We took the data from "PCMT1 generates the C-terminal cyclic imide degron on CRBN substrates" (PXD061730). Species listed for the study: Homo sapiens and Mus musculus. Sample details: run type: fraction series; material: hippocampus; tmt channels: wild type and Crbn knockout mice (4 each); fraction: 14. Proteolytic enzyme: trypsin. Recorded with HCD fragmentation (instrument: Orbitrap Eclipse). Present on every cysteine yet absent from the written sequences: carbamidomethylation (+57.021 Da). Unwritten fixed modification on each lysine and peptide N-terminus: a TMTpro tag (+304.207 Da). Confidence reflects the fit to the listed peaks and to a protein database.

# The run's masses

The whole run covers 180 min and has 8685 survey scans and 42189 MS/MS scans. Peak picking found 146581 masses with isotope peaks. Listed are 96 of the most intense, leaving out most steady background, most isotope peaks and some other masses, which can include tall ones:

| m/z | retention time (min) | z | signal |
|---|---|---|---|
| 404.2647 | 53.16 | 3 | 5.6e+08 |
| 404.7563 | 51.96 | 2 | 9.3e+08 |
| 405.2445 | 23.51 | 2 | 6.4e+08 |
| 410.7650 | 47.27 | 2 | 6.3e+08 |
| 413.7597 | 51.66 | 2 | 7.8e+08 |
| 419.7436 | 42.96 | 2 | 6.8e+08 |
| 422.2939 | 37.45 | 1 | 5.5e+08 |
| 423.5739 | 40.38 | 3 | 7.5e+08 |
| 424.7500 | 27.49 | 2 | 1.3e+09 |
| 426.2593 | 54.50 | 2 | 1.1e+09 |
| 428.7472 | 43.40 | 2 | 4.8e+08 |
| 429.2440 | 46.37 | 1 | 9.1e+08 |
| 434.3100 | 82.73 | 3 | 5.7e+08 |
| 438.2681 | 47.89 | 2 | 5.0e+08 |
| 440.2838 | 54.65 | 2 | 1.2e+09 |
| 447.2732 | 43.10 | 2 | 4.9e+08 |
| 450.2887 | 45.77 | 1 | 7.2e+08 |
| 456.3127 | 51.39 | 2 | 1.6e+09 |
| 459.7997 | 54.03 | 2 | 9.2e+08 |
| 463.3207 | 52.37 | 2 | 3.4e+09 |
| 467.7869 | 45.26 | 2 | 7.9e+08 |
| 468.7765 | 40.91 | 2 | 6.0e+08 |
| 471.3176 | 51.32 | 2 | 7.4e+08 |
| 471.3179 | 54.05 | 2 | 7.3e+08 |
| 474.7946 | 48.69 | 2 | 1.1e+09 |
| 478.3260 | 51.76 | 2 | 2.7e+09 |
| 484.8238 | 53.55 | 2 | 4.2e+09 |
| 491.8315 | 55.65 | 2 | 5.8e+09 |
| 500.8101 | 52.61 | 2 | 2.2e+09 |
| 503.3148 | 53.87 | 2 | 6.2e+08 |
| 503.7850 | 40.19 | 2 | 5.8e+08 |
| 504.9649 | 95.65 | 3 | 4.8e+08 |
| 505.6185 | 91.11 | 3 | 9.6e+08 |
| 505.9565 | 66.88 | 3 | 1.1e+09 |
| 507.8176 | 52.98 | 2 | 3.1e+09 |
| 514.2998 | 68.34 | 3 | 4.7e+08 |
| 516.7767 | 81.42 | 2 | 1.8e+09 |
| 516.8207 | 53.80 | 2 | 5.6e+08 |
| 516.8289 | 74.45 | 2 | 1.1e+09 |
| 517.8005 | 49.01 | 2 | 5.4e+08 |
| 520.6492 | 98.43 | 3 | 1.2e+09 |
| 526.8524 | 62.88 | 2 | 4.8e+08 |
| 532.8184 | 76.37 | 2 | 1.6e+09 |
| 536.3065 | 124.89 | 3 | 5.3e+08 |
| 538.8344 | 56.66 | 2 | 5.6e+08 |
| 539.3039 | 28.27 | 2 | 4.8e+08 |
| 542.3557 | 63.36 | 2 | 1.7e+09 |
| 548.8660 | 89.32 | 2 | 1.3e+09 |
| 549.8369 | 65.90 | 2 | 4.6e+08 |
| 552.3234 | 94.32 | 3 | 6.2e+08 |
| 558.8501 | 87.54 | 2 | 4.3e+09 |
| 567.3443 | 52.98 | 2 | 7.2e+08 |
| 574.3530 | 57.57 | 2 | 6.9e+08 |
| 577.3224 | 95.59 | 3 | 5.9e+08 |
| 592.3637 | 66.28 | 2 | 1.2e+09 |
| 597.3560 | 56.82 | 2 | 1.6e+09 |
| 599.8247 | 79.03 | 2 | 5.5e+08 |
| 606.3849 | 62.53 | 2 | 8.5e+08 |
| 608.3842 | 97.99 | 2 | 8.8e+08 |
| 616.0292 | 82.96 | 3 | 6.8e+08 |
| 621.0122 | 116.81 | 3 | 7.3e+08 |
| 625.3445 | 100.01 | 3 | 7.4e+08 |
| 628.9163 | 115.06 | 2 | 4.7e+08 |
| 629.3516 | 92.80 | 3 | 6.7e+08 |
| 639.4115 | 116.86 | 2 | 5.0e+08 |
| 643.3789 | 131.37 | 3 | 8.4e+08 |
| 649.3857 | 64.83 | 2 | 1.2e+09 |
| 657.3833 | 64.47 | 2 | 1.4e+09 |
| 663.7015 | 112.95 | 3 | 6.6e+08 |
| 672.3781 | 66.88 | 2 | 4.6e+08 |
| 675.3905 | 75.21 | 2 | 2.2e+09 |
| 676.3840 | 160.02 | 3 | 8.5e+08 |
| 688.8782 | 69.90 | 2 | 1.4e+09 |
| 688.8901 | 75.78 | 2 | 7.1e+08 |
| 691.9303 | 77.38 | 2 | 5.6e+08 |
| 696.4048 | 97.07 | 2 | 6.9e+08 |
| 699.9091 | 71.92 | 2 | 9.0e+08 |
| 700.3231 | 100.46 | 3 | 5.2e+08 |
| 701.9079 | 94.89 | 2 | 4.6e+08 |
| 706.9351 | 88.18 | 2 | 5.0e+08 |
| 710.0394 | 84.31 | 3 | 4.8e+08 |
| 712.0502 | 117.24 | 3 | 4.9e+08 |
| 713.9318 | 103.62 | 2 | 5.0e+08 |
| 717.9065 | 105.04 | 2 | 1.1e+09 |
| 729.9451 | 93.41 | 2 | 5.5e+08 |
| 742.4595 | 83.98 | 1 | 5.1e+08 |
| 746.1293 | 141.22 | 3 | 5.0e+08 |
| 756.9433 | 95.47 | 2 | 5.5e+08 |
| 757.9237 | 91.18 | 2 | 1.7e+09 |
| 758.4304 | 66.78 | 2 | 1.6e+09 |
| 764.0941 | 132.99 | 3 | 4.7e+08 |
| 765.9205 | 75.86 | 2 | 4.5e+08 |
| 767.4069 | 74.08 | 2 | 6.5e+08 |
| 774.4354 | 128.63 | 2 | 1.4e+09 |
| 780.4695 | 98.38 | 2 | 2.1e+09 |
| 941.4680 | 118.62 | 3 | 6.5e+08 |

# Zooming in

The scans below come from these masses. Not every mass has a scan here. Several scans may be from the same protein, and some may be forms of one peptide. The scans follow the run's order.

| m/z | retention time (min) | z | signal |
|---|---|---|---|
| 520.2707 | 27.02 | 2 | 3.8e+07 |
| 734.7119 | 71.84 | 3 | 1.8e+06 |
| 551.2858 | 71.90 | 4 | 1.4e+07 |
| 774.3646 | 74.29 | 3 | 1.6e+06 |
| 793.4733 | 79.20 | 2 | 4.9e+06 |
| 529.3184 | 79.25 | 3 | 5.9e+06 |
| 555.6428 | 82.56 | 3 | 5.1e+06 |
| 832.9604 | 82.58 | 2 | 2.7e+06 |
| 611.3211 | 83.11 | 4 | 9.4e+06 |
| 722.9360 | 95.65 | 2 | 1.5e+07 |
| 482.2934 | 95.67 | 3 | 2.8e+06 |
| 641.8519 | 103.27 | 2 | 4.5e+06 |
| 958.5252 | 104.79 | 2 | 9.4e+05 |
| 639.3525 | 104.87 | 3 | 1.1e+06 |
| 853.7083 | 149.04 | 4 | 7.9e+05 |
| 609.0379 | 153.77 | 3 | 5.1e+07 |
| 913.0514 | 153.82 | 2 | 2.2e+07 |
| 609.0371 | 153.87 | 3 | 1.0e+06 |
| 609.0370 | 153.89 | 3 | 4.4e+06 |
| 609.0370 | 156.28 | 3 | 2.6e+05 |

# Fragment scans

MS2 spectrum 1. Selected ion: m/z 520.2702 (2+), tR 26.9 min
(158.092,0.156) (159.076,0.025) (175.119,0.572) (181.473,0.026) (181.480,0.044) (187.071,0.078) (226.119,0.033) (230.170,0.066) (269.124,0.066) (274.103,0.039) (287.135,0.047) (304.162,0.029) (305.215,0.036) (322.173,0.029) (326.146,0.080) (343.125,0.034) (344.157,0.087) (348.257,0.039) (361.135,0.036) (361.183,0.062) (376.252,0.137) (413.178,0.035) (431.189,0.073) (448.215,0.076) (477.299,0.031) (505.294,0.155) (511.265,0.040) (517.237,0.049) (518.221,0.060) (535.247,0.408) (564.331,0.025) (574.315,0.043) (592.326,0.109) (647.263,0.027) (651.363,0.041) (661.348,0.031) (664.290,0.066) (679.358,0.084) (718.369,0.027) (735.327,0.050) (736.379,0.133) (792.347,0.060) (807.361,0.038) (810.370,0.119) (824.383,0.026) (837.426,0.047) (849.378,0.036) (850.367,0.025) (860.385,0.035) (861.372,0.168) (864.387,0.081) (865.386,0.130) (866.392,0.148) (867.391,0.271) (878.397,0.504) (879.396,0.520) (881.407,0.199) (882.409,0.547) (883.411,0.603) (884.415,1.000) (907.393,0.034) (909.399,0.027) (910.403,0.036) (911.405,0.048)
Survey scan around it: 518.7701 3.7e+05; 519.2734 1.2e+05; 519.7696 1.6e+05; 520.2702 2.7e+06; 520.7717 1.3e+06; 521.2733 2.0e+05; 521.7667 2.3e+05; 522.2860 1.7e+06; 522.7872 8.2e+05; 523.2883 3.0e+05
Labelled peaks:
mz,ion
158.09,y1-NH3+
175.12,y1+
274.10,internal SGE
287.14,y2-NH3+
304.16,y2+
305.22,tag ion
344.16,y3-NH3+
348.26,a1+
361.14,internal ESSG
361.18,y3+
376.25,b1+
431.19,y4-NH3+
448.22,y4+
477.30,a2+
505.29,b2+
511.27,p-H2O++
517.24,y5-H2O+
518.22,y5-NH3+
535.25,y5+
564.33,a3+
574.32,b3-H2O+
592.33,b3+
647.26,y6-NH3+
651.36,a4+
661.35,b4-H2O+
664.29,y6+
679.36,b4+
718.37,b5-H2O+
736.38,b5+
Proposed peptides:
1. AESSGER [0.99]
Protein: Neurabin-1 (Ppp1r9a, H3BJD6)

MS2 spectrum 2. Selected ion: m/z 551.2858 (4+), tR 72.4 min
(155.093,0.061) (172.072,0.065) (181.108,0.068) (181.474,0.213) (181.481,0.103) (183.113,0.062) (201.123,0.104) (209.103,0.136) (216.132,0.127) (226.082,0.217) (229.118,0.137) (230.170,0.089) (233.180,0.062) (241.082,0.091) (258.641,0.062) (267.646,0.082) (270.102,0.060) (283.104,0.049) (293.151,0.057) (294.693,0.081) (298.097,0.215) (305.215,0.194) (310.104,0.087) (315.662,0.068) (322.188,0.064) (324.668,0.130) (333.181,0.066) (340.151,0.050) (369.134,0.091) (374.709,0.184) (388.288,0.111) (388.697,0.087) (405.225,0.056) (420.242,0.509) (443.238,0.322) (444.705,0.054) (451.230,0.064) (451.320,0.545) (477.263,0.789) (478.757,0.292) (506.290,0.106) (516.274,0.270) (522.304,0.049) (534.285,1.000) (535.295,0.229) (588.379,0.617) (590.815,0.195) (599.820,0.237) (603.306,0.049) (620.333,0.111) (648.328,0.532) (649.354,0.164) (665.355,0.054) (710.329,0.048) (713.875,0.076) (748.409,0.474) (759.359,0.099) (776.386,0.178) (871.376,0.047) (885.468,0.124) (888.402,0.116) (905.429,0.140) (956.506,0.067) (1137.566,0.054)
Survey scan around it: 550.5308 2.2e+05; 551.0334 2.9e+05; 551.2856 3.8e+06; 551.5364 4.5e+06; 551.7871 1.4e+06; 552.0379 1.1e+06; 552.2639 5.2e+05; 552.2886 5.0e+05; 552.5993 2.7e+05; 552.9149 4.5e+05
Labelled peaks:
mz,ion
172.07,internal GN
181.11,internal AH-CO
201.12,internal EV-CO
209.10,internal AH
229.12,internal EV
270.10,internal HC-CO
294.69,y2++
298.10,internal HC
305.22,tag ion
322.19,internal IAH
369.13,internal AHC
374.71,y3++
420.24,b1+
443.24,y4++
451.23,internal EIAH
451.32,y1+
477.26,b2+
478.76,y5++
506.29,a3+
516.27,b3-H2O+
534.29,b3+
535.30,y6++
588.38,y2+
590.82,y7-H2O++
599.82,y7++
620.33,a4+
648.33,b4+
649.35,y8++
713.88,y9++
748.41,y3+
759.36,b5-NH3+
776.39,b5+
885.47,y4+
888.40,b6-NH3+
905.43,b6+
956.51,y5+
Proposed peptides:
1. N(+0.98)GGNQEVEIAHCHK [0.99]
Protein: cAMP-dependent protein kinase type II-alpha regulatory subunit (Prkar2a, P12367)

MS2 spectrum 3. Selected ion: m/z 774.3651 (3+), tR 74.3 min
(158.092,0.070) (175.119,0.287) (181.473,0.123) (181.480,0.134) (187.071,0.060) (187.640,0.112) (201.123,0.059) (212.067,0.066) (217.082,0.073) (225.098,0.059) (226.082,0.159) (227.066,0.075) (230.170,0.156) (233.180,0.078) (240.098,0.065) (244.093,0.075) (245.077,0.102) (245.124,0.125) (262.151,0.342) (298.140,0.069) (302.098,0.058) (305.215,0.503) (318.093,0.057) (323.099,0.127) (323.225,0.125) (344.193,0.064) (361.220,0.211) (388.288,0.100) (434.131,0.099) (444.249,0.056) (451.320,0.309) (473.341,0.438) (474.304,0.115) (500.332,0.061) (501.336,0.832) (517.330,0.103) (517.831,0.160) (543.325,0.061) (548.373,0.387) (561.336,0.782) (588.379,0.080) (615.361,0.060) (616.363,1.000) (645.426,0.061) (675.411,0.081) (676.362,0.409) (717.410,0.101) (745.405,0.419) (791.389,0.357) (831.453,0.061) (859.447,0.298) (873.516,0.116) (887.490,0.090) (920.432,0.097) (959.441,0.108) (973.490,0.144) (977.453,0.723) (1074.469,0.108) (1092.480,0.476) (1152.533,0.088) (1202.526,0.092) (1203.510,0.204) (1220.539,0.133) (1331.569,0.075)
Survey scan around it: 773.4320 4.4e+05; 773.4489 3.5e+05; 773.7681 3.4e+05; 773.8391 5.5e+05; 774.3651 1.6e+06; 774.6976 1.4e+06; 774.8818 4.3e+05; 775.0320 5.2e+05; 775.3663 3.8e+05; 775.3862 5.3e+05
Labelled peaks:
mz,ion
158.09,y1-NH3+
175.12,y1+
187.07,internal GE
201.12,internal SL
217.08,internal DE-CO
226.08,internal EN-H2O
227.07,internal DE-H2O
244.09,internal EN
245.08,internal DE
245.12,y2-NH3+
262.15,y2+
302.10,internal DGE
305.22,tag ion
318.09,internal DDS
344.19,y3-NH3+
361.22,y3+
473.34,a2+
474.30,y4+
501.34,b2+
543.33,y5-H2O+
561.34,y5+
616.36,b3+
676.36,y6+
717.41,a4+
745.41,b4+
791.39,y7+
831.45,a5+
859.45,b5+
920.43,y8+
959.44,y9-H2O+
973.49,b6+
977.45,y9+
1074.47,y10-H2O+
1092.48,y10+
1202.53,y11-H2O+
1203.51,y11-NH3+
1220.54,y11+
1331.57,y12-NH3+
Proposed peptides:
1. PVDENNQQDGEDDSLVSR [0.99]
Protein: Nuclear pore complex protein Nup98-Nup96 (Nup98, Q6PFD9)

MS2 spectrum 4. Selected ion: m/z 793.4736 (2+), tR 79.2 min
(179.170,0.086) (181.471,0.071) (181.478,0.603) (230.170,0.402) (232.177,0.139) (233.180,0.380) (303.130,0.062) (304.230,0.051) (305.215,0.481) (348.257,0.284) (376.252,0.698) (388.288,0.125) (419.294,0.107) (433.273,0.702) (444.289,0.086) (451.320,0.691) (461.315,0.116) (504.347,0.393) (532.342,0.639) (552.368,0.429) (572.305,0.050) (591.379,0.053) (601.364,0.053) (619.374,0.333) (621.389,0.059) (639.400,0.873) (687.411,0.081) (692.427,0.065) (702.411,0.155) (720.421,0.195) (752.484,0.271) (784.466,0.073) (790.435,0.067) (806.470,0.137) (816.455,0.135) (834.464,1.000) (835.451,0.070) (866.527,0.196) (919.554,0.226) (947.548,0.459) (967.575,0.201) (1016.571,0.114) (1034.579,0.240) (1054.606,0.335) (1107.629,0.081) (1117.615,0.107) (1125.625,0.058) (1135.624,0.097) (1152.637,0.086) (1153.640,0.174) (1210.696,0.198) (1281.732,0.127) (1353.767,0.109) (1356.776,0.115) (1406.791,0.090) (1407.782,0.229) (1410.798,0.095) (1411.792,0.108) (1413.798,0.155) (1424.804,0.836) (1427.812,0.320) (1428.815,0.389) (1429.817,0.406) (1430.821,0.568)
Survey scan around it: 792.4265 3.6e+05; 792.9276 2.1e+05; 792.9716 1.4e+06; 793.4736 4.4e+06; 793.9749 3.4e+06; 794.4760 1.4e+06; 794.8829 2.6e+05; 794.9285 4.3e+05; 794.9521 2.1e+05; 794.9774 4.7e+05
Labelled peaks:
mz,ion
303.13,internal STN
305.22,tag ion
348.26,a1+
376.25,b1+
433.27,b2+
451.32,y1+
504.35,a3+
532.34,b3+
552.37,y2+
591.38,a4+
601.36,b4-H2O+
619.37,b4+
621.39,y3-H2O+
639.40,y3+
692.43,a5+
702.41,b5-H2O+
720.42,b5+
752.48,y4+
784.47,p-H2O++
806.47,a6+
816.46,b6-H2O+
834.46,b6+
866.53,y5+
919.55,a7+
947.55,b7+
967.58,y6+
1016.57,b8-H2O+
1034.58,b8+
1054.61,y7+
1107.63,a9+
1117.62,b9-H2O+
1135.62,b9+
1210.70,y9+
Proposed peptides:
1. AGVSTNISTK [0.99]
Protein: Nuclear pore complex protein Nup98-Nup96 (Nup98, Q6PFD9)

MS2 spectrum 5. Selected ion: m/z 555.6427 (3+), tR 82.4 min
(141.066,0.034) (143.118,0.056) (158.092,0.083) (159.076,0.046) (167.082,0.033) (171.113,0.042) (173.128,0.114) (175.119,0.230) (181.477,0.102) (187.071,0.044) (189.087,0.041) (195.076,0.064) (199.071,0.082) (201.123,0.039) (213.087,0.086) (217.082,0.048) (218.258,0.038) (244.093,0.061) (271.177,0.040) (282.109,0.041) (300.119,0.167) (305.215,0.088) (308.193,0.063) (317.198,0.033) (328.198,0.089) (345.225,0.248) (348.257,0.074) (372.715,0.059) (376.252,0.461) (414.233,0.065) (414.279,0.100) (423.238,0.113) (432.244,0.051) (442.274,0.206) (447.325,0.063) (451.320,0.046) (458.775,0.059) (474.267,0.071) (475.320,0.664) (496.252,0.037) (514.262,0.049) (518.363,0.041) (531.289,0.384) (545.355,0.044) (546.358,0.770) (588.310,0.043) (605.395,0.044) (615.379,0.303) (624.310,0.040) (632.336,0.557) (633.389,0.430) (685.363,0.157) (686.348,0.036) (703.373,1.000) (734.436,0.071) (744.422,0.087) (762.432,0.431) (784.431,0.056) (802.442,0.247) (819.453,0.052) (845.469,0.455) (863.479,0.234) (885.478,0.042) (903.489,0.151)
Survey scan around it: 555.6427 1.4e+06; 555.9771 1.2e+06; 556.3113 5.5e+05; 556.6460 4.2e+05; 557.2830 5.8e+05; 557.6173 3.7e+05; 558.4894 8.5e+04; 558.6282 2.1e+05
Labelled peaks:
mz,ion
141.07,internal AS-H2O
143.12,internal VA-CO
158.09,y1-NH3+
159.08,internal AS
171.11,internal VA
173.13,internal TV-CO
175.12,y1+
187.07,internal GE
189.09,internal SE-CO
199.07,internal SE-H2O
201.12,internal TV
217.08,internal SE
244.09,internal GEG
271.18,y2-NH3+
305.22,tag ion
328.20,y3-NH3+
345.23,y3+
348.26,a1+
376.25,b1+
447.33,a2+
474.27,y4+
475.32,b2+
514.26,y5-NH3+
518.36,a3+
531.29,y5+
546.36,b3+
605.40,a4+
615.38,b4-H2O+
632.34,y6+
633.39,b4+
685.36,y7-H2O+
686.35,y7-NH3+
703.37,y7+
734.44,a5+
744.42,b5-H2O+
762.43,b5+
784.43,y8-H2O+
802.44,y8+
845.47,b6-H2O+
863.48,b6+
885.48,y9-H2O+
903.49,y9+
Proposed peptides:
1. AVASETVATGEGLR [0.99]
Protein: Tripartite motif-containing protein 2 (Trim2, Q9ESN6)

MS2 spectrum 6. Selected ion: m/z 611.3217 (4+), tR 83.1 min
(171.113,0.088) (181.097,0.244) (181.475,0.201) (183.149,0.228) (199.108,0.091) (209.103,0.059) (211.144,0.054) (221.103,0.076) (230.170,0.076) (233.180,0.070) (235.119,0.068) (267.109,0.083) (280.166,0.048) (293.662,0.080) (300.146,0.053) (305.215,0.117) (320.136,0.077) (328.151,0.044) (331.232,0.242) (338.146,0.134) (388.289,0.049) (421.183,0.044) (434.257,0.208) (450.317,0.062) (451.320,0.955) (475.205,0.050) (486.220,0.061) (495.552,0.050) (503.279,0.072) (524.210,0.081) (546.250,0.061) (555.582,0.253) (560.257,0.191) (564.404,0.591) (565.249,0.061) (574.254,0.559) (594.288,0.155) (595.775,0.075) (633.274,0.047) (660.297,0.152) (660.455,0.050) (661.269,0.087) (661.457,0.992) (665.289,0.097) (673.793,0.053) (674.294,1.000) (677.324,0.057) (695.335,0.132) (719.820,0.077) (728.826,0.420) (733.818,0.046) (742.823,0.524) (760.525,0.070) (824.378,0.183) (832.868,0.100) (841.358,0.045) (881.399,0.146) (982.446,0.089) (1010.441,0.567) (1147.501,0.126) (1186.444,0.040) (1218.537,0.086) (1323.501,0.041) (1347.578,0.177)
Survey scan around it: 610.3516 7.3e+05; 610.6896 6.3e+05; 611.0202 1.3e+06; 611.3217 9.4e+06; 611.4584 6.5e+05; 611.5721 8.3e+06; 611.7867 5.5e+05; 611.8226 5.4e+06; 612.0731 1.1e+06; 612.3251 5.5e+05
Labelled peaks:
mz,ion
171.11,internal PT-CO
181.10,internal PT-H2O
183.15,internal PL-CO
199.11,internal PT
209.10,internal HA
211.14,internal PL
235.12,internal HP
267.11,internal EH
305.22,tag ion
320.14,internal EHA-H2O
331.23,y3++
338.15,internal EHA
434.26,b1+
451.32,y1+
475.21,internal HAEH
495.55,b10+++
564.40,y2+
565.25,b7-H2O++
574.25,b7++
594.29,b2+
661.46,y3+
665.29,b9-H2O++
674.29,b9++
677.32,b3-H2O+
695.34,b3+
733.82,b10-H2O++
742.82,b10++
760.53,y4+
824.38,b4+
832.87,b12-H2O++
881.40,b5+
982.45,a6+
1010.44,b6+
1147.50,b7+
1218.54,b8+
1347.58,b9+
Proposed peptides:
1. ECTEGEHAEHPTVPLK [0.99]
Protein: Tripartite motif-containing protein 2 (Trim2, Q9ESN6)

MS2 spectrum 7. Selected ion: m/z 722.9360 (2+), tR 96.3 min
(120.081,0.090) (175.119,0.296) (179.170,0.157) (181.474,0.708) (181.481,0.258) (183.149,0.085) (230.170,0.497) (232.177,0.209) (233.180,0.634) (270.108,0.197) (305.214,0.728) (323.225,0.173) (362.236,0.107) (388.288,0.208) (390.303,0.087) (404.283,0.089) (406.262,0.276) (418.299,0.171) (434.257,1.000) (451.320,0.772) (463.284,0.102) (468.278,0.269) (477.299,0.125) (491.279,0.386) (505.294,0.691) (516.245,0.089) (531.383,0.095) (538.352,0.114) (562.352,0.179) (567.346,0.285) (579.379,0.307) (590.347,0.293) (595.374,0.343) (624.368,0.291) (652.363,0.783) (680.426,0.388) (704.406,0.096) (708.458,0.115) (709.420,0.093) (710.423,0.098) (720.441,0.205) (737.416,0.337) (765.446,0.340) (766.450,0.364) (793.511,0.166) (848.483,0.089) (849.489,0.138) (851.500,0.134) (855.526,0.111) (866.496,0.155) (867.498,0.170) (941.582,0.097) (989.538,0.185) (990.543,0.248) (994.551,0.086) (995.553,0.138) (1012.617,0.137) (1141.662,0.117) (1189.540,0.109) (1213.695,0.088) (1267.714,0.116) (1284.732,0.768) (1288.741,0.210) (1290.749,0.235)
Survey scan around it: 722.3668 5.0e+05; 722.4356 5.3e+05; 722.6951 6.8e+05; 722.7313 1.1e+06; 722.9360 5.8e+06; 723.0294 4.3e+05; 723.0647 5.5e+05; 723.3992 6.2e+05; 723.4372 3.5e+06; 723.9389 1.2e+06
Labelled peaks:
mz,ion
120.08,imm. F
305.21,tag ion
406.26,a1+
434.26,b1+
451.32,y1+
477.30,a2+
505.29,b2+
562.35,y2-NH3+
579.38,y2+
624.37,a3+
652.36,b3+
680.43,y3+
765.45,b4+
793.51,y4+
848.48,b5-H2O+
866.50,b5+
867.50,b5+ 13C
994.55,b6+
Proposed peptides:
1. EAFLTQK [0.95]
Protein: Nuclear pore complex protein Nup98-Nup96 (Nup98, Q6PFD9) (or a close relative)

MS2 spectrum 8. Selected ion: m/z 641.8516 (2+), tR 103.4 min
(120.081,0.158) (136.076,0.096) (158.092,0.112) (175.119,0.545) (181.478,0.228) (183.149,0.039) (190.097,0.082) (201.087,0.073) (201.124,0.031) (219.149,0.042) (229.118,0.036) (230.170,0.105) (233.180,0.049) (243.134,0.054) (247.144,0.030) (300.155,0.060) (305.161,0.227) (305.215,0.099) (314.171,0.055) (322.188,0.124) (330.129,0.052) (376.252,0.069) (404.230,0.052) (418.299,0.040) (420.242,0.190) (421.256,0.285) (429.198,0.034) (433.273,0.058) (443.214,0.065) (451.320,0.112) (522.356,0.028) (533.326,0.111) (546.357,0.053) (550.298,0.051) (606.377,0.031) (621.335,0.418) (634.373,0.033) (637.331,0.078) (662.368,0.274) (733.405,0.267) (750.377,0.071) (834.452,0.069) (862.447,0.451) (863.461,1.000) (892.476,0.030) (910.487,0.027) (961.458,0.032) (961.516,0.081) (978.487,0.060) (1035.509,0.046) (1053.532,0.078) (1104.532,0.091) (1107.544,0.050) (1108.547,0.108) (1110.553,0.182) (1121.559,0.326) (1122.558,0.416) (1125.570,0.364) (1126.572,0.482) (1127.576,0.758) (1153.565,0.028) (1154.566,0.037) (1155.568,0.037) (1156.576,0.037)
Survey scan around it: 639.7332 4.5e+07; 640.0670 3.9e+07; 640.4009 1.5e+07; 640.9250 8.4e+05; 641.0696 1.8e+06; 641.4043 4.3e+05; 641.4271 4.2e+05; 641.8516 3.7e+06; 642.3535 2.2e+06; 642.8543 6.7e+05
Labelled peaks:
mz,ion
120.08,imm. F
158.09,y1-NH3+
175.12,y1+
201.09,internal EA
201.12,internal EV-CO
219.15,internal VF-CO
229.12,internal EV
243.13,internal LE
247.14,internal VF
300.16,internal AEV
305.16,y2-NH3+
305.22,tag ion
314.17,internal LEA
322.19,y2+
330.13,internal EAE
404.23,y3-NH3+
420.24,b1+
421.26,y3+
429.20,internal EAEV
443.21,internal LEAE
533.33,b2+
550.30,y4+
621.34,y5+
634.37,a3+
662.37,b3+
733.41,b4+
750.38,y6+
834.45,a5+
862.45,b5+
863.46,y7+
961.52,b6+
Proposed peptides:
1. DLEAEVFR [0.99]
Protein: Neurabin-1 (Ppp1r9a, H3BJD6)

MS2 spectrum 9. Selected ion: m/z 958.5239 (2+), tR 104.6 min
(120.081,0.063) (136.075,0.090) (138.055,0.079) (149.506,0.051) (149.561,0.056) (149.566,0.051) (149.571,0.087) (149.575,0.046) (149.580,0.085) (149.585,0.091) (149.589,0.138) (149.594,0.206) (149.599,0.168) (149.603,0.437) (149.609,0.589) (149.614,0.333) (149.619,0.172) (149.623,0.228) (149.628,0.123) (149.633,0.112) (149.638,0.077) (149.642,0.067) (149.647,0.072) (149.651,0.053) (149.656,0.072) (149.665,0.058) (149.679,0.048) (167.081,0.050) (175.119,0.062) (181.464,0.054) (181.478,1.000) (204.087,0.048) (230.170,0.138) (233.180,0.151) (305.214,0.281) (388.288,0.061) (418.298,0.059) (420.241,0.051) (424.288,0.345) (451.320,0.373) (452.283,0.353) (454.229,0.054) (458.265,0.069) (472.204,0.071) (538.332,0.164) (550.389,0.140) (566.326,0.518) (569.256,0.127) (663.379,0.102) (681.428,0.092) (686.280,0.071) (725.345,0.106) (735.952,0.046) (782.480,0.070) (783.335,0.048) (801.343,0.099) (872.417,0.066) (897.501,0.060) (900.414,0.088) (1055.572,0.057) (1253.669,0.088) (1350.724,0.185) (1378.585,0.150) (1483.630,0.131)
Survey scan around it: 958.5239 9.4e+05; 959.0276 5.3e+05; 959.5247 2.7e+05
Labelled peaks:
mz,ion
120.08,imm. F
305.21,tag ion
424.29,a1+
451.32,y1+
452.28,b1+
454.23,internal PPTGT
472.20,internal PTGTD
538.33,a2+
550.39,y2+
566.33,b2+
569.26,internal PPTGTD
663.38,b3+
681.43,y3+
782.48,y4+
897.50,y5+
1055.57,y7+
1253.67,y9+
1350.72,y10+
Proposed peptides:
1. FNPPTGTDTMVK [0.99]
Protein: Nuclear pore complex protein Nup98-Nup96 (Nup98, Q6PFD9)

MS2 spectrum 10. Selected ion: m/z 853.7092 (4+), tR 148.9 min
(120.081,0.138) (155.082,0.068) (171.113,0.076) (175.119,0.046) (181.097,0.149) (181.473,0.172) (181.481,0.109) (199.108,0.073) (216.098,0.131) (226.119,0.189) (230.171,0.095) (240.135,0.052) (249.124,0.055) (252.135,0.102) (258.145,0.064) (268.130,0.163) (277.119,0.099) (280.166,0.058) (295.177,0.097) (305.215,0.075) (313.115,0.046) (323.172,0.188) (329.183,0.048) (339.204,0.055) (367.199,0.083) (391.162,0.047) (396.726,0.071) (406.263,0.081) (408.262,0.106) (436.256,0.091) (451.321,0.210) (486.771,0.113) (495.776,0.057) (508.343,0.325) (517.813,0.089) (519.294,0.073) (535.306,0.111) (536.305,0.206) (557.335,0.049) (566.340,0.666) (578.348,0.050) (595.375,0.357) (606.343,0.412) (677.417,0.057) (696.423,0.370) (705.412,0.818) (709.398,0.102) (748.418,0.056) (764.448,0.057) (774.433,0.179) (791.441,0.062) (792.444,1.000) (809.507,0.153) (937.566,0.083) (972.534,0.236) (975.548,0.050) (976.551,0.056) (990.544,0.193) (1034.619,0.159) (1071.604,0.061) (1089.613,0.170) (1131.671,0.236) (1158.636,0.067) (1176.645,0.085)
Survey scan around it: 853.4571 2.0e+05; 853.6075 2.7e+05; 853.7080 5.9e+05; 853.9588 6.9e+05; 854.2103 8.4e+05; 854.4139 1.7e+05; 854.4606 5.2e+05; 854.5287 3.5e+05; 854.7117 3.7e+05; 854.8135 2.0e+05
Labelled peaks:
mz,ion
120.08,imm. F
155.08,internal PG
171.11,internal AV
181.10,internal PT-H2O
199.11,internal PT
216.10,internal SQ
226.12,internal PGA
240.14,internal AVS-H2O
249.12,internal FE-CO
252.14,internal PPG
258.15,internal AVS
277.12,internal FE
305.22,tag ion
323.17,internal PPGA
329.18,internal SQL
339.20,internal PGAL
391.16,internal FEN
406.26,b1+
436.26,internal PPGAL
451.32,y1+
508.34,y2+
517.81,y8++
535.31,b2+
557.34,y9-H2O++
566.34,y9++
578.35,a3+
595.38,y3+
606.34,b3+
677.42,a4+
696.42,y4+
705.41,b4+
764.45,a5+
774.43,b5-H2O+
792.44,b5+
809.51,y5+
937.57,y7+
972.53,b7-H2O+
990.54,b7+
1034.62,y8+
1071.60,b8-H2O+
1089.61,b8+
1131.67,y9+
1158.64,b9-H2O+
1176.65,b9+
Proposed peptides:
1. TEAVSPTVSQLSAVFENSEPPGALTSGK [0.99]
Protein: Neurabin-1 (Ppp1r9a, H3BJD6)

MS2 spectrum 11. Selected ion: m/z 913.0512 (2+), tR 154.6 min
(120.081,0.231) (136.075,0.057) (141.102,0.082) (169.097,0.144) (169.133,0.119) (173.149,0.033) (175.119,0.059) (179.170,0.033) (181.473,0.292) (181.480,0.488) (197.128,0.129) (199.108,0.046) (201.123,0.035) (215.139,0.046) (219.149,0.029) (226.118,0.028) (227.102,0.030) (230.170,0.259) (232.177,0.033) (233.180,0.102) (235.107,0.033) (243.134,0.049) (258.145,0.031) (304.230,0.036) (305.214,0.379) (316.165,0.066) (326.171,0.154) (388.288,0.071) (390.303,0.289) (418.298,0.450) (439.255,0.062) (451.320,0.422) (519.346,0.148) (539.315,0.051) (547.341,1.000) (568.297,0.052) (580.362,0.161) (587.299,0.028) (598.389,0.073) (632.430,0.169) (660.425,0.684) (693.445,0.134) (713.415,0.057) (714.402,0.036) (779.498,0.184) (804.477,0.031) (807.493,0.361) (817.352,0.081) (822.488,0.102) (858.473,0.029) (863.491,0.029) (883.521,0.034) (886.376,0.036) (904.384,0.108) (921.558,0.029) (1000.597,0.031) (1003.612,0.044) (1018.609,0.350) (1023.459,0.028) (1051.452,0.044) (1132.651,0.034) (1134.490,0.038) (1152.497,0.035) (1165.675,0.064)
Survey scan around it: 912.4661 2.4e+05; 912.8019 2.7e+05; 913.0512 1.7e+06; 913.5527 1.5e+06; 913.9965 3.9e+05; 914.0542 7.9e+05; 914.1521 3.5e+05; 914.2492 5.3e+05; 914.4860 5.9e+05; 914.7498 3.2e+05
Labelled peaks:
mz,ion
120.08,imm. F
169.13,internal PV-CO
197.13,internal PV
215.14,internal EL-CO
243.13,internal EL
305.21,tag ion
326.17,internal PVE
390.30,a1+
418.30,b1+
439.26,internal PVEL
451.32,y1+
519.35,a2+
547.34,b2+
568.30,internal PVELE
580.36,y2+
632.43,a3+
660.43,b3+
693.45,y3+
779.50,a4+
804.48,y4-H2O+
807.49,b4+
822.49,y4+
921.56,y5+
1000.60,y6-H2O+
1003.61,b6+
1018.61,y6+
1132.65,b7+
1165.68,y7+
Proposed peptides:
1. LELFPVELEK [0.99]
Protein: Neurabin-1 (Ppp1r9a, H3BJD6) (or a close relative)

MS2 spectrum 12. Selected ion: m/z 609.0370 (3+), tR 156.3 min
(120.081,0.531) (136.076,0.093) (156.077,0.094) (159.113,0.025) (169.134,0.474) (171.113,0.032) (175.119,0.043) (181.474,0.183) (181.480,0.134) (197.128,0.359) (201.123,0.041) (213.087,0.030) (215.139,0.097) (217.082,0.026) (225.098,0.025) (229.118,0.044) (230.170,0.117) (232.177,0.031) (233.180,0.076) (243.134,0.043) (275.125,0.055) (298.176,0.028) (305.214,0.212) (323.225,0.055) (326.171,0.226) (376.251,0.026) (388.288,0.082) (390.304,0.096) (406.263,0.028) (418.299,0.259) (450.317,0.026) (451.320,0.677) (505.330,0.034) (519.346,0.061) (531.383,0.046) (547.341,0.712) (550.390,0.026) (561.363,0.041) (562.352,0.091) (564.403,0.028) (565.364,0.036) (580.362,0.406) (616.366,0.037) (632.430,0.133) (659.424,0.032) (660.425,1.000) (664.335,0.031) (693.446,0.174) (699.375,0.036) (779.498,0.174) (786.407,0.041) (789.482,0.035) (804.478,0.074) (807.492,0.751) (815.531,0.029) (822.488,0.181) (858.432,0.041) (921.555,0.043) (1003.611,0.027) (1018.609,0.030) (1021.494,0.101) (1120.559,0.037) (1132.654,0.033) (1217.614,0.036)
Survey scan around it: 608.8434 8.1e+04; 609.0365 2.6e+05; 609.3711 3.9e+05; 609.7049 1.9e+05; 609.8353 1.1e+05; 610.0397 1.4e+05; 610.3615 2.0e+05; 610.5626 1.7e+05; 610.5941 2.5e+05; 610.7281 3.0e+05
The same neutral mass as scan 11, at another charge, but 2 min later. The peaks in common include that scan's b6+, b7+, y1+, y2+, y3+, y4+, y5+ and y6+.
Labelled peaks:
mz,ion
120.08,imm. F
169.13,internal PV-CO
197.13,internal PV
201.12,internal VE-CO
215.14,internal EL-CO
229.12,internal VE
243.13,internal EL
305.21,tag ion
326.17,internal PVE
390.30,a1+
418.30,b1+
451.32,y1+
519.35,a2+
547.34,b2+
562.35,y2-H2O+
580.36,y2+
632.43,a3+
660.43,b3+
693.45,y3+
779.50,a4+
789.48,b4-H2O+
804.48,y4-H2O+
807.49,b4+
822.49,y4+
921.56,y5+
1003.61,b6+
1018.61,y6+
1132.65,b7+
Proposed peptides:
1. LELFPVELEK [0.99]
Protein: Neurabin-1 (Ppp1r9a, H3BJD6) (or a close relative)

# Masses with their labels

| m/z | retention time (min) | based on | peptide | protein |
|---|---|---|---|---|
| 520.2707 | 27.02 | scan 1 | AESSGER | Ppp1r9a |
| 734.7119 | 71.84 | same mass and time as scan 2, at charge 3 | N(+0.98)GGNQEVEIAHCHK | Prkar2a |
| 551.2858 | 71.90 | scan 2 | N(+0.98)GGNQEVEIAHCHK | Prkar2a |
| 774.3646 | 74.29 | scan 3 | PVDENNQQDGEDDSLVSR | Nup98 |
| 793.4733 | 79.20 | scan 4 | AGVSTNISTK | Nup98 |
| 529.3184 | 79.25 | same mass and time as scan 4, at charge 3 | AGVSTNISTK | Nup98 |
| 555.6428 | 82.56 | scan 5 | AVASETVATGEGLR | Trim2 |
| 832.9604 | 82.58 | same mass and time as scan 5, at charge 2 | AVASETVATGEGLR | Trim2 |
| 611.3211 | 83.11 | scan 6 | ECTEGEHAEHPTVPLK | Trim2 |
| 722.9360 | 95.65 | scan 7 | EAFLTQK | Nup98 (or a close relative) |
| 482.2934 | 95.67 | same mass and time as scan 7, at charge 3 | EAFLTQK | Nup98 (or a close relative) |
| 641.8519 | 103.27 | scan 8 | DLEAEVFR | Ppp1r9a |
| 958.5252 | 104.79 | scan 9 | FNPPTGTDTMVK | Nup98 |
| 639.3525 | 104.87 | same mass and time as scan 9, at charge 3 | FNPPTGTDTMVK | Nup98 |
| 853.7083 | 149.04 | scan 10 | TEAVSPTVSQLSAVFENSEPPGALTSGK | Ppp1r9a |
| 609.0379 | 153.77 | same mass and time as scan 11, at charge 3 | LELFPVELEK | Ppp1r9a (or a close relative) |
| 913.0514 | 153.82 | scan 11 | LELFPVELEK | Ppp1r9a (or a close relative) |
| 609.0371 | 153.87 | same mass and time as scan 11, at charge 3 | LELFPVELEK | Ppp1r9a (or a close relative) |
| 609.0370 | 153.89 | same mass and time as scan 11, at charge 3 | LELFPVELEK | Ppp1r9a (or a close relative) |
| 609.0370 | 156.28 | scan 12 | LELFPVELEK | Ppp1r9a (or a close relative) |

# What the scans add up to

- Scans 1, 8, 10, 11 and 12: 4 peptides of Neurabin-1 (Ppp1r9a, H3BJD6). These scans cover residues 4-10, 195-222, 501-510 and 813-820 of its 1292 residues. 1 of the peptides could also come from a close relative.
- Scans 3, 4, 7 and 9: 4 peptides of Nuclear pore complex protein Nup98-Nup96 (Nup98, Q6PFD9). These scans cover residues 164-185, 640-657 and 1601-1607 of its 1816 residues. 1 of the peptides could also come from a close relative.
- Scans 5 and 6: 2 peptides of Tripartite motif-containing protein 2 (Trim2, Q9ESN6). These scans cover residues 140-155 and 323-336 of its 744 residues.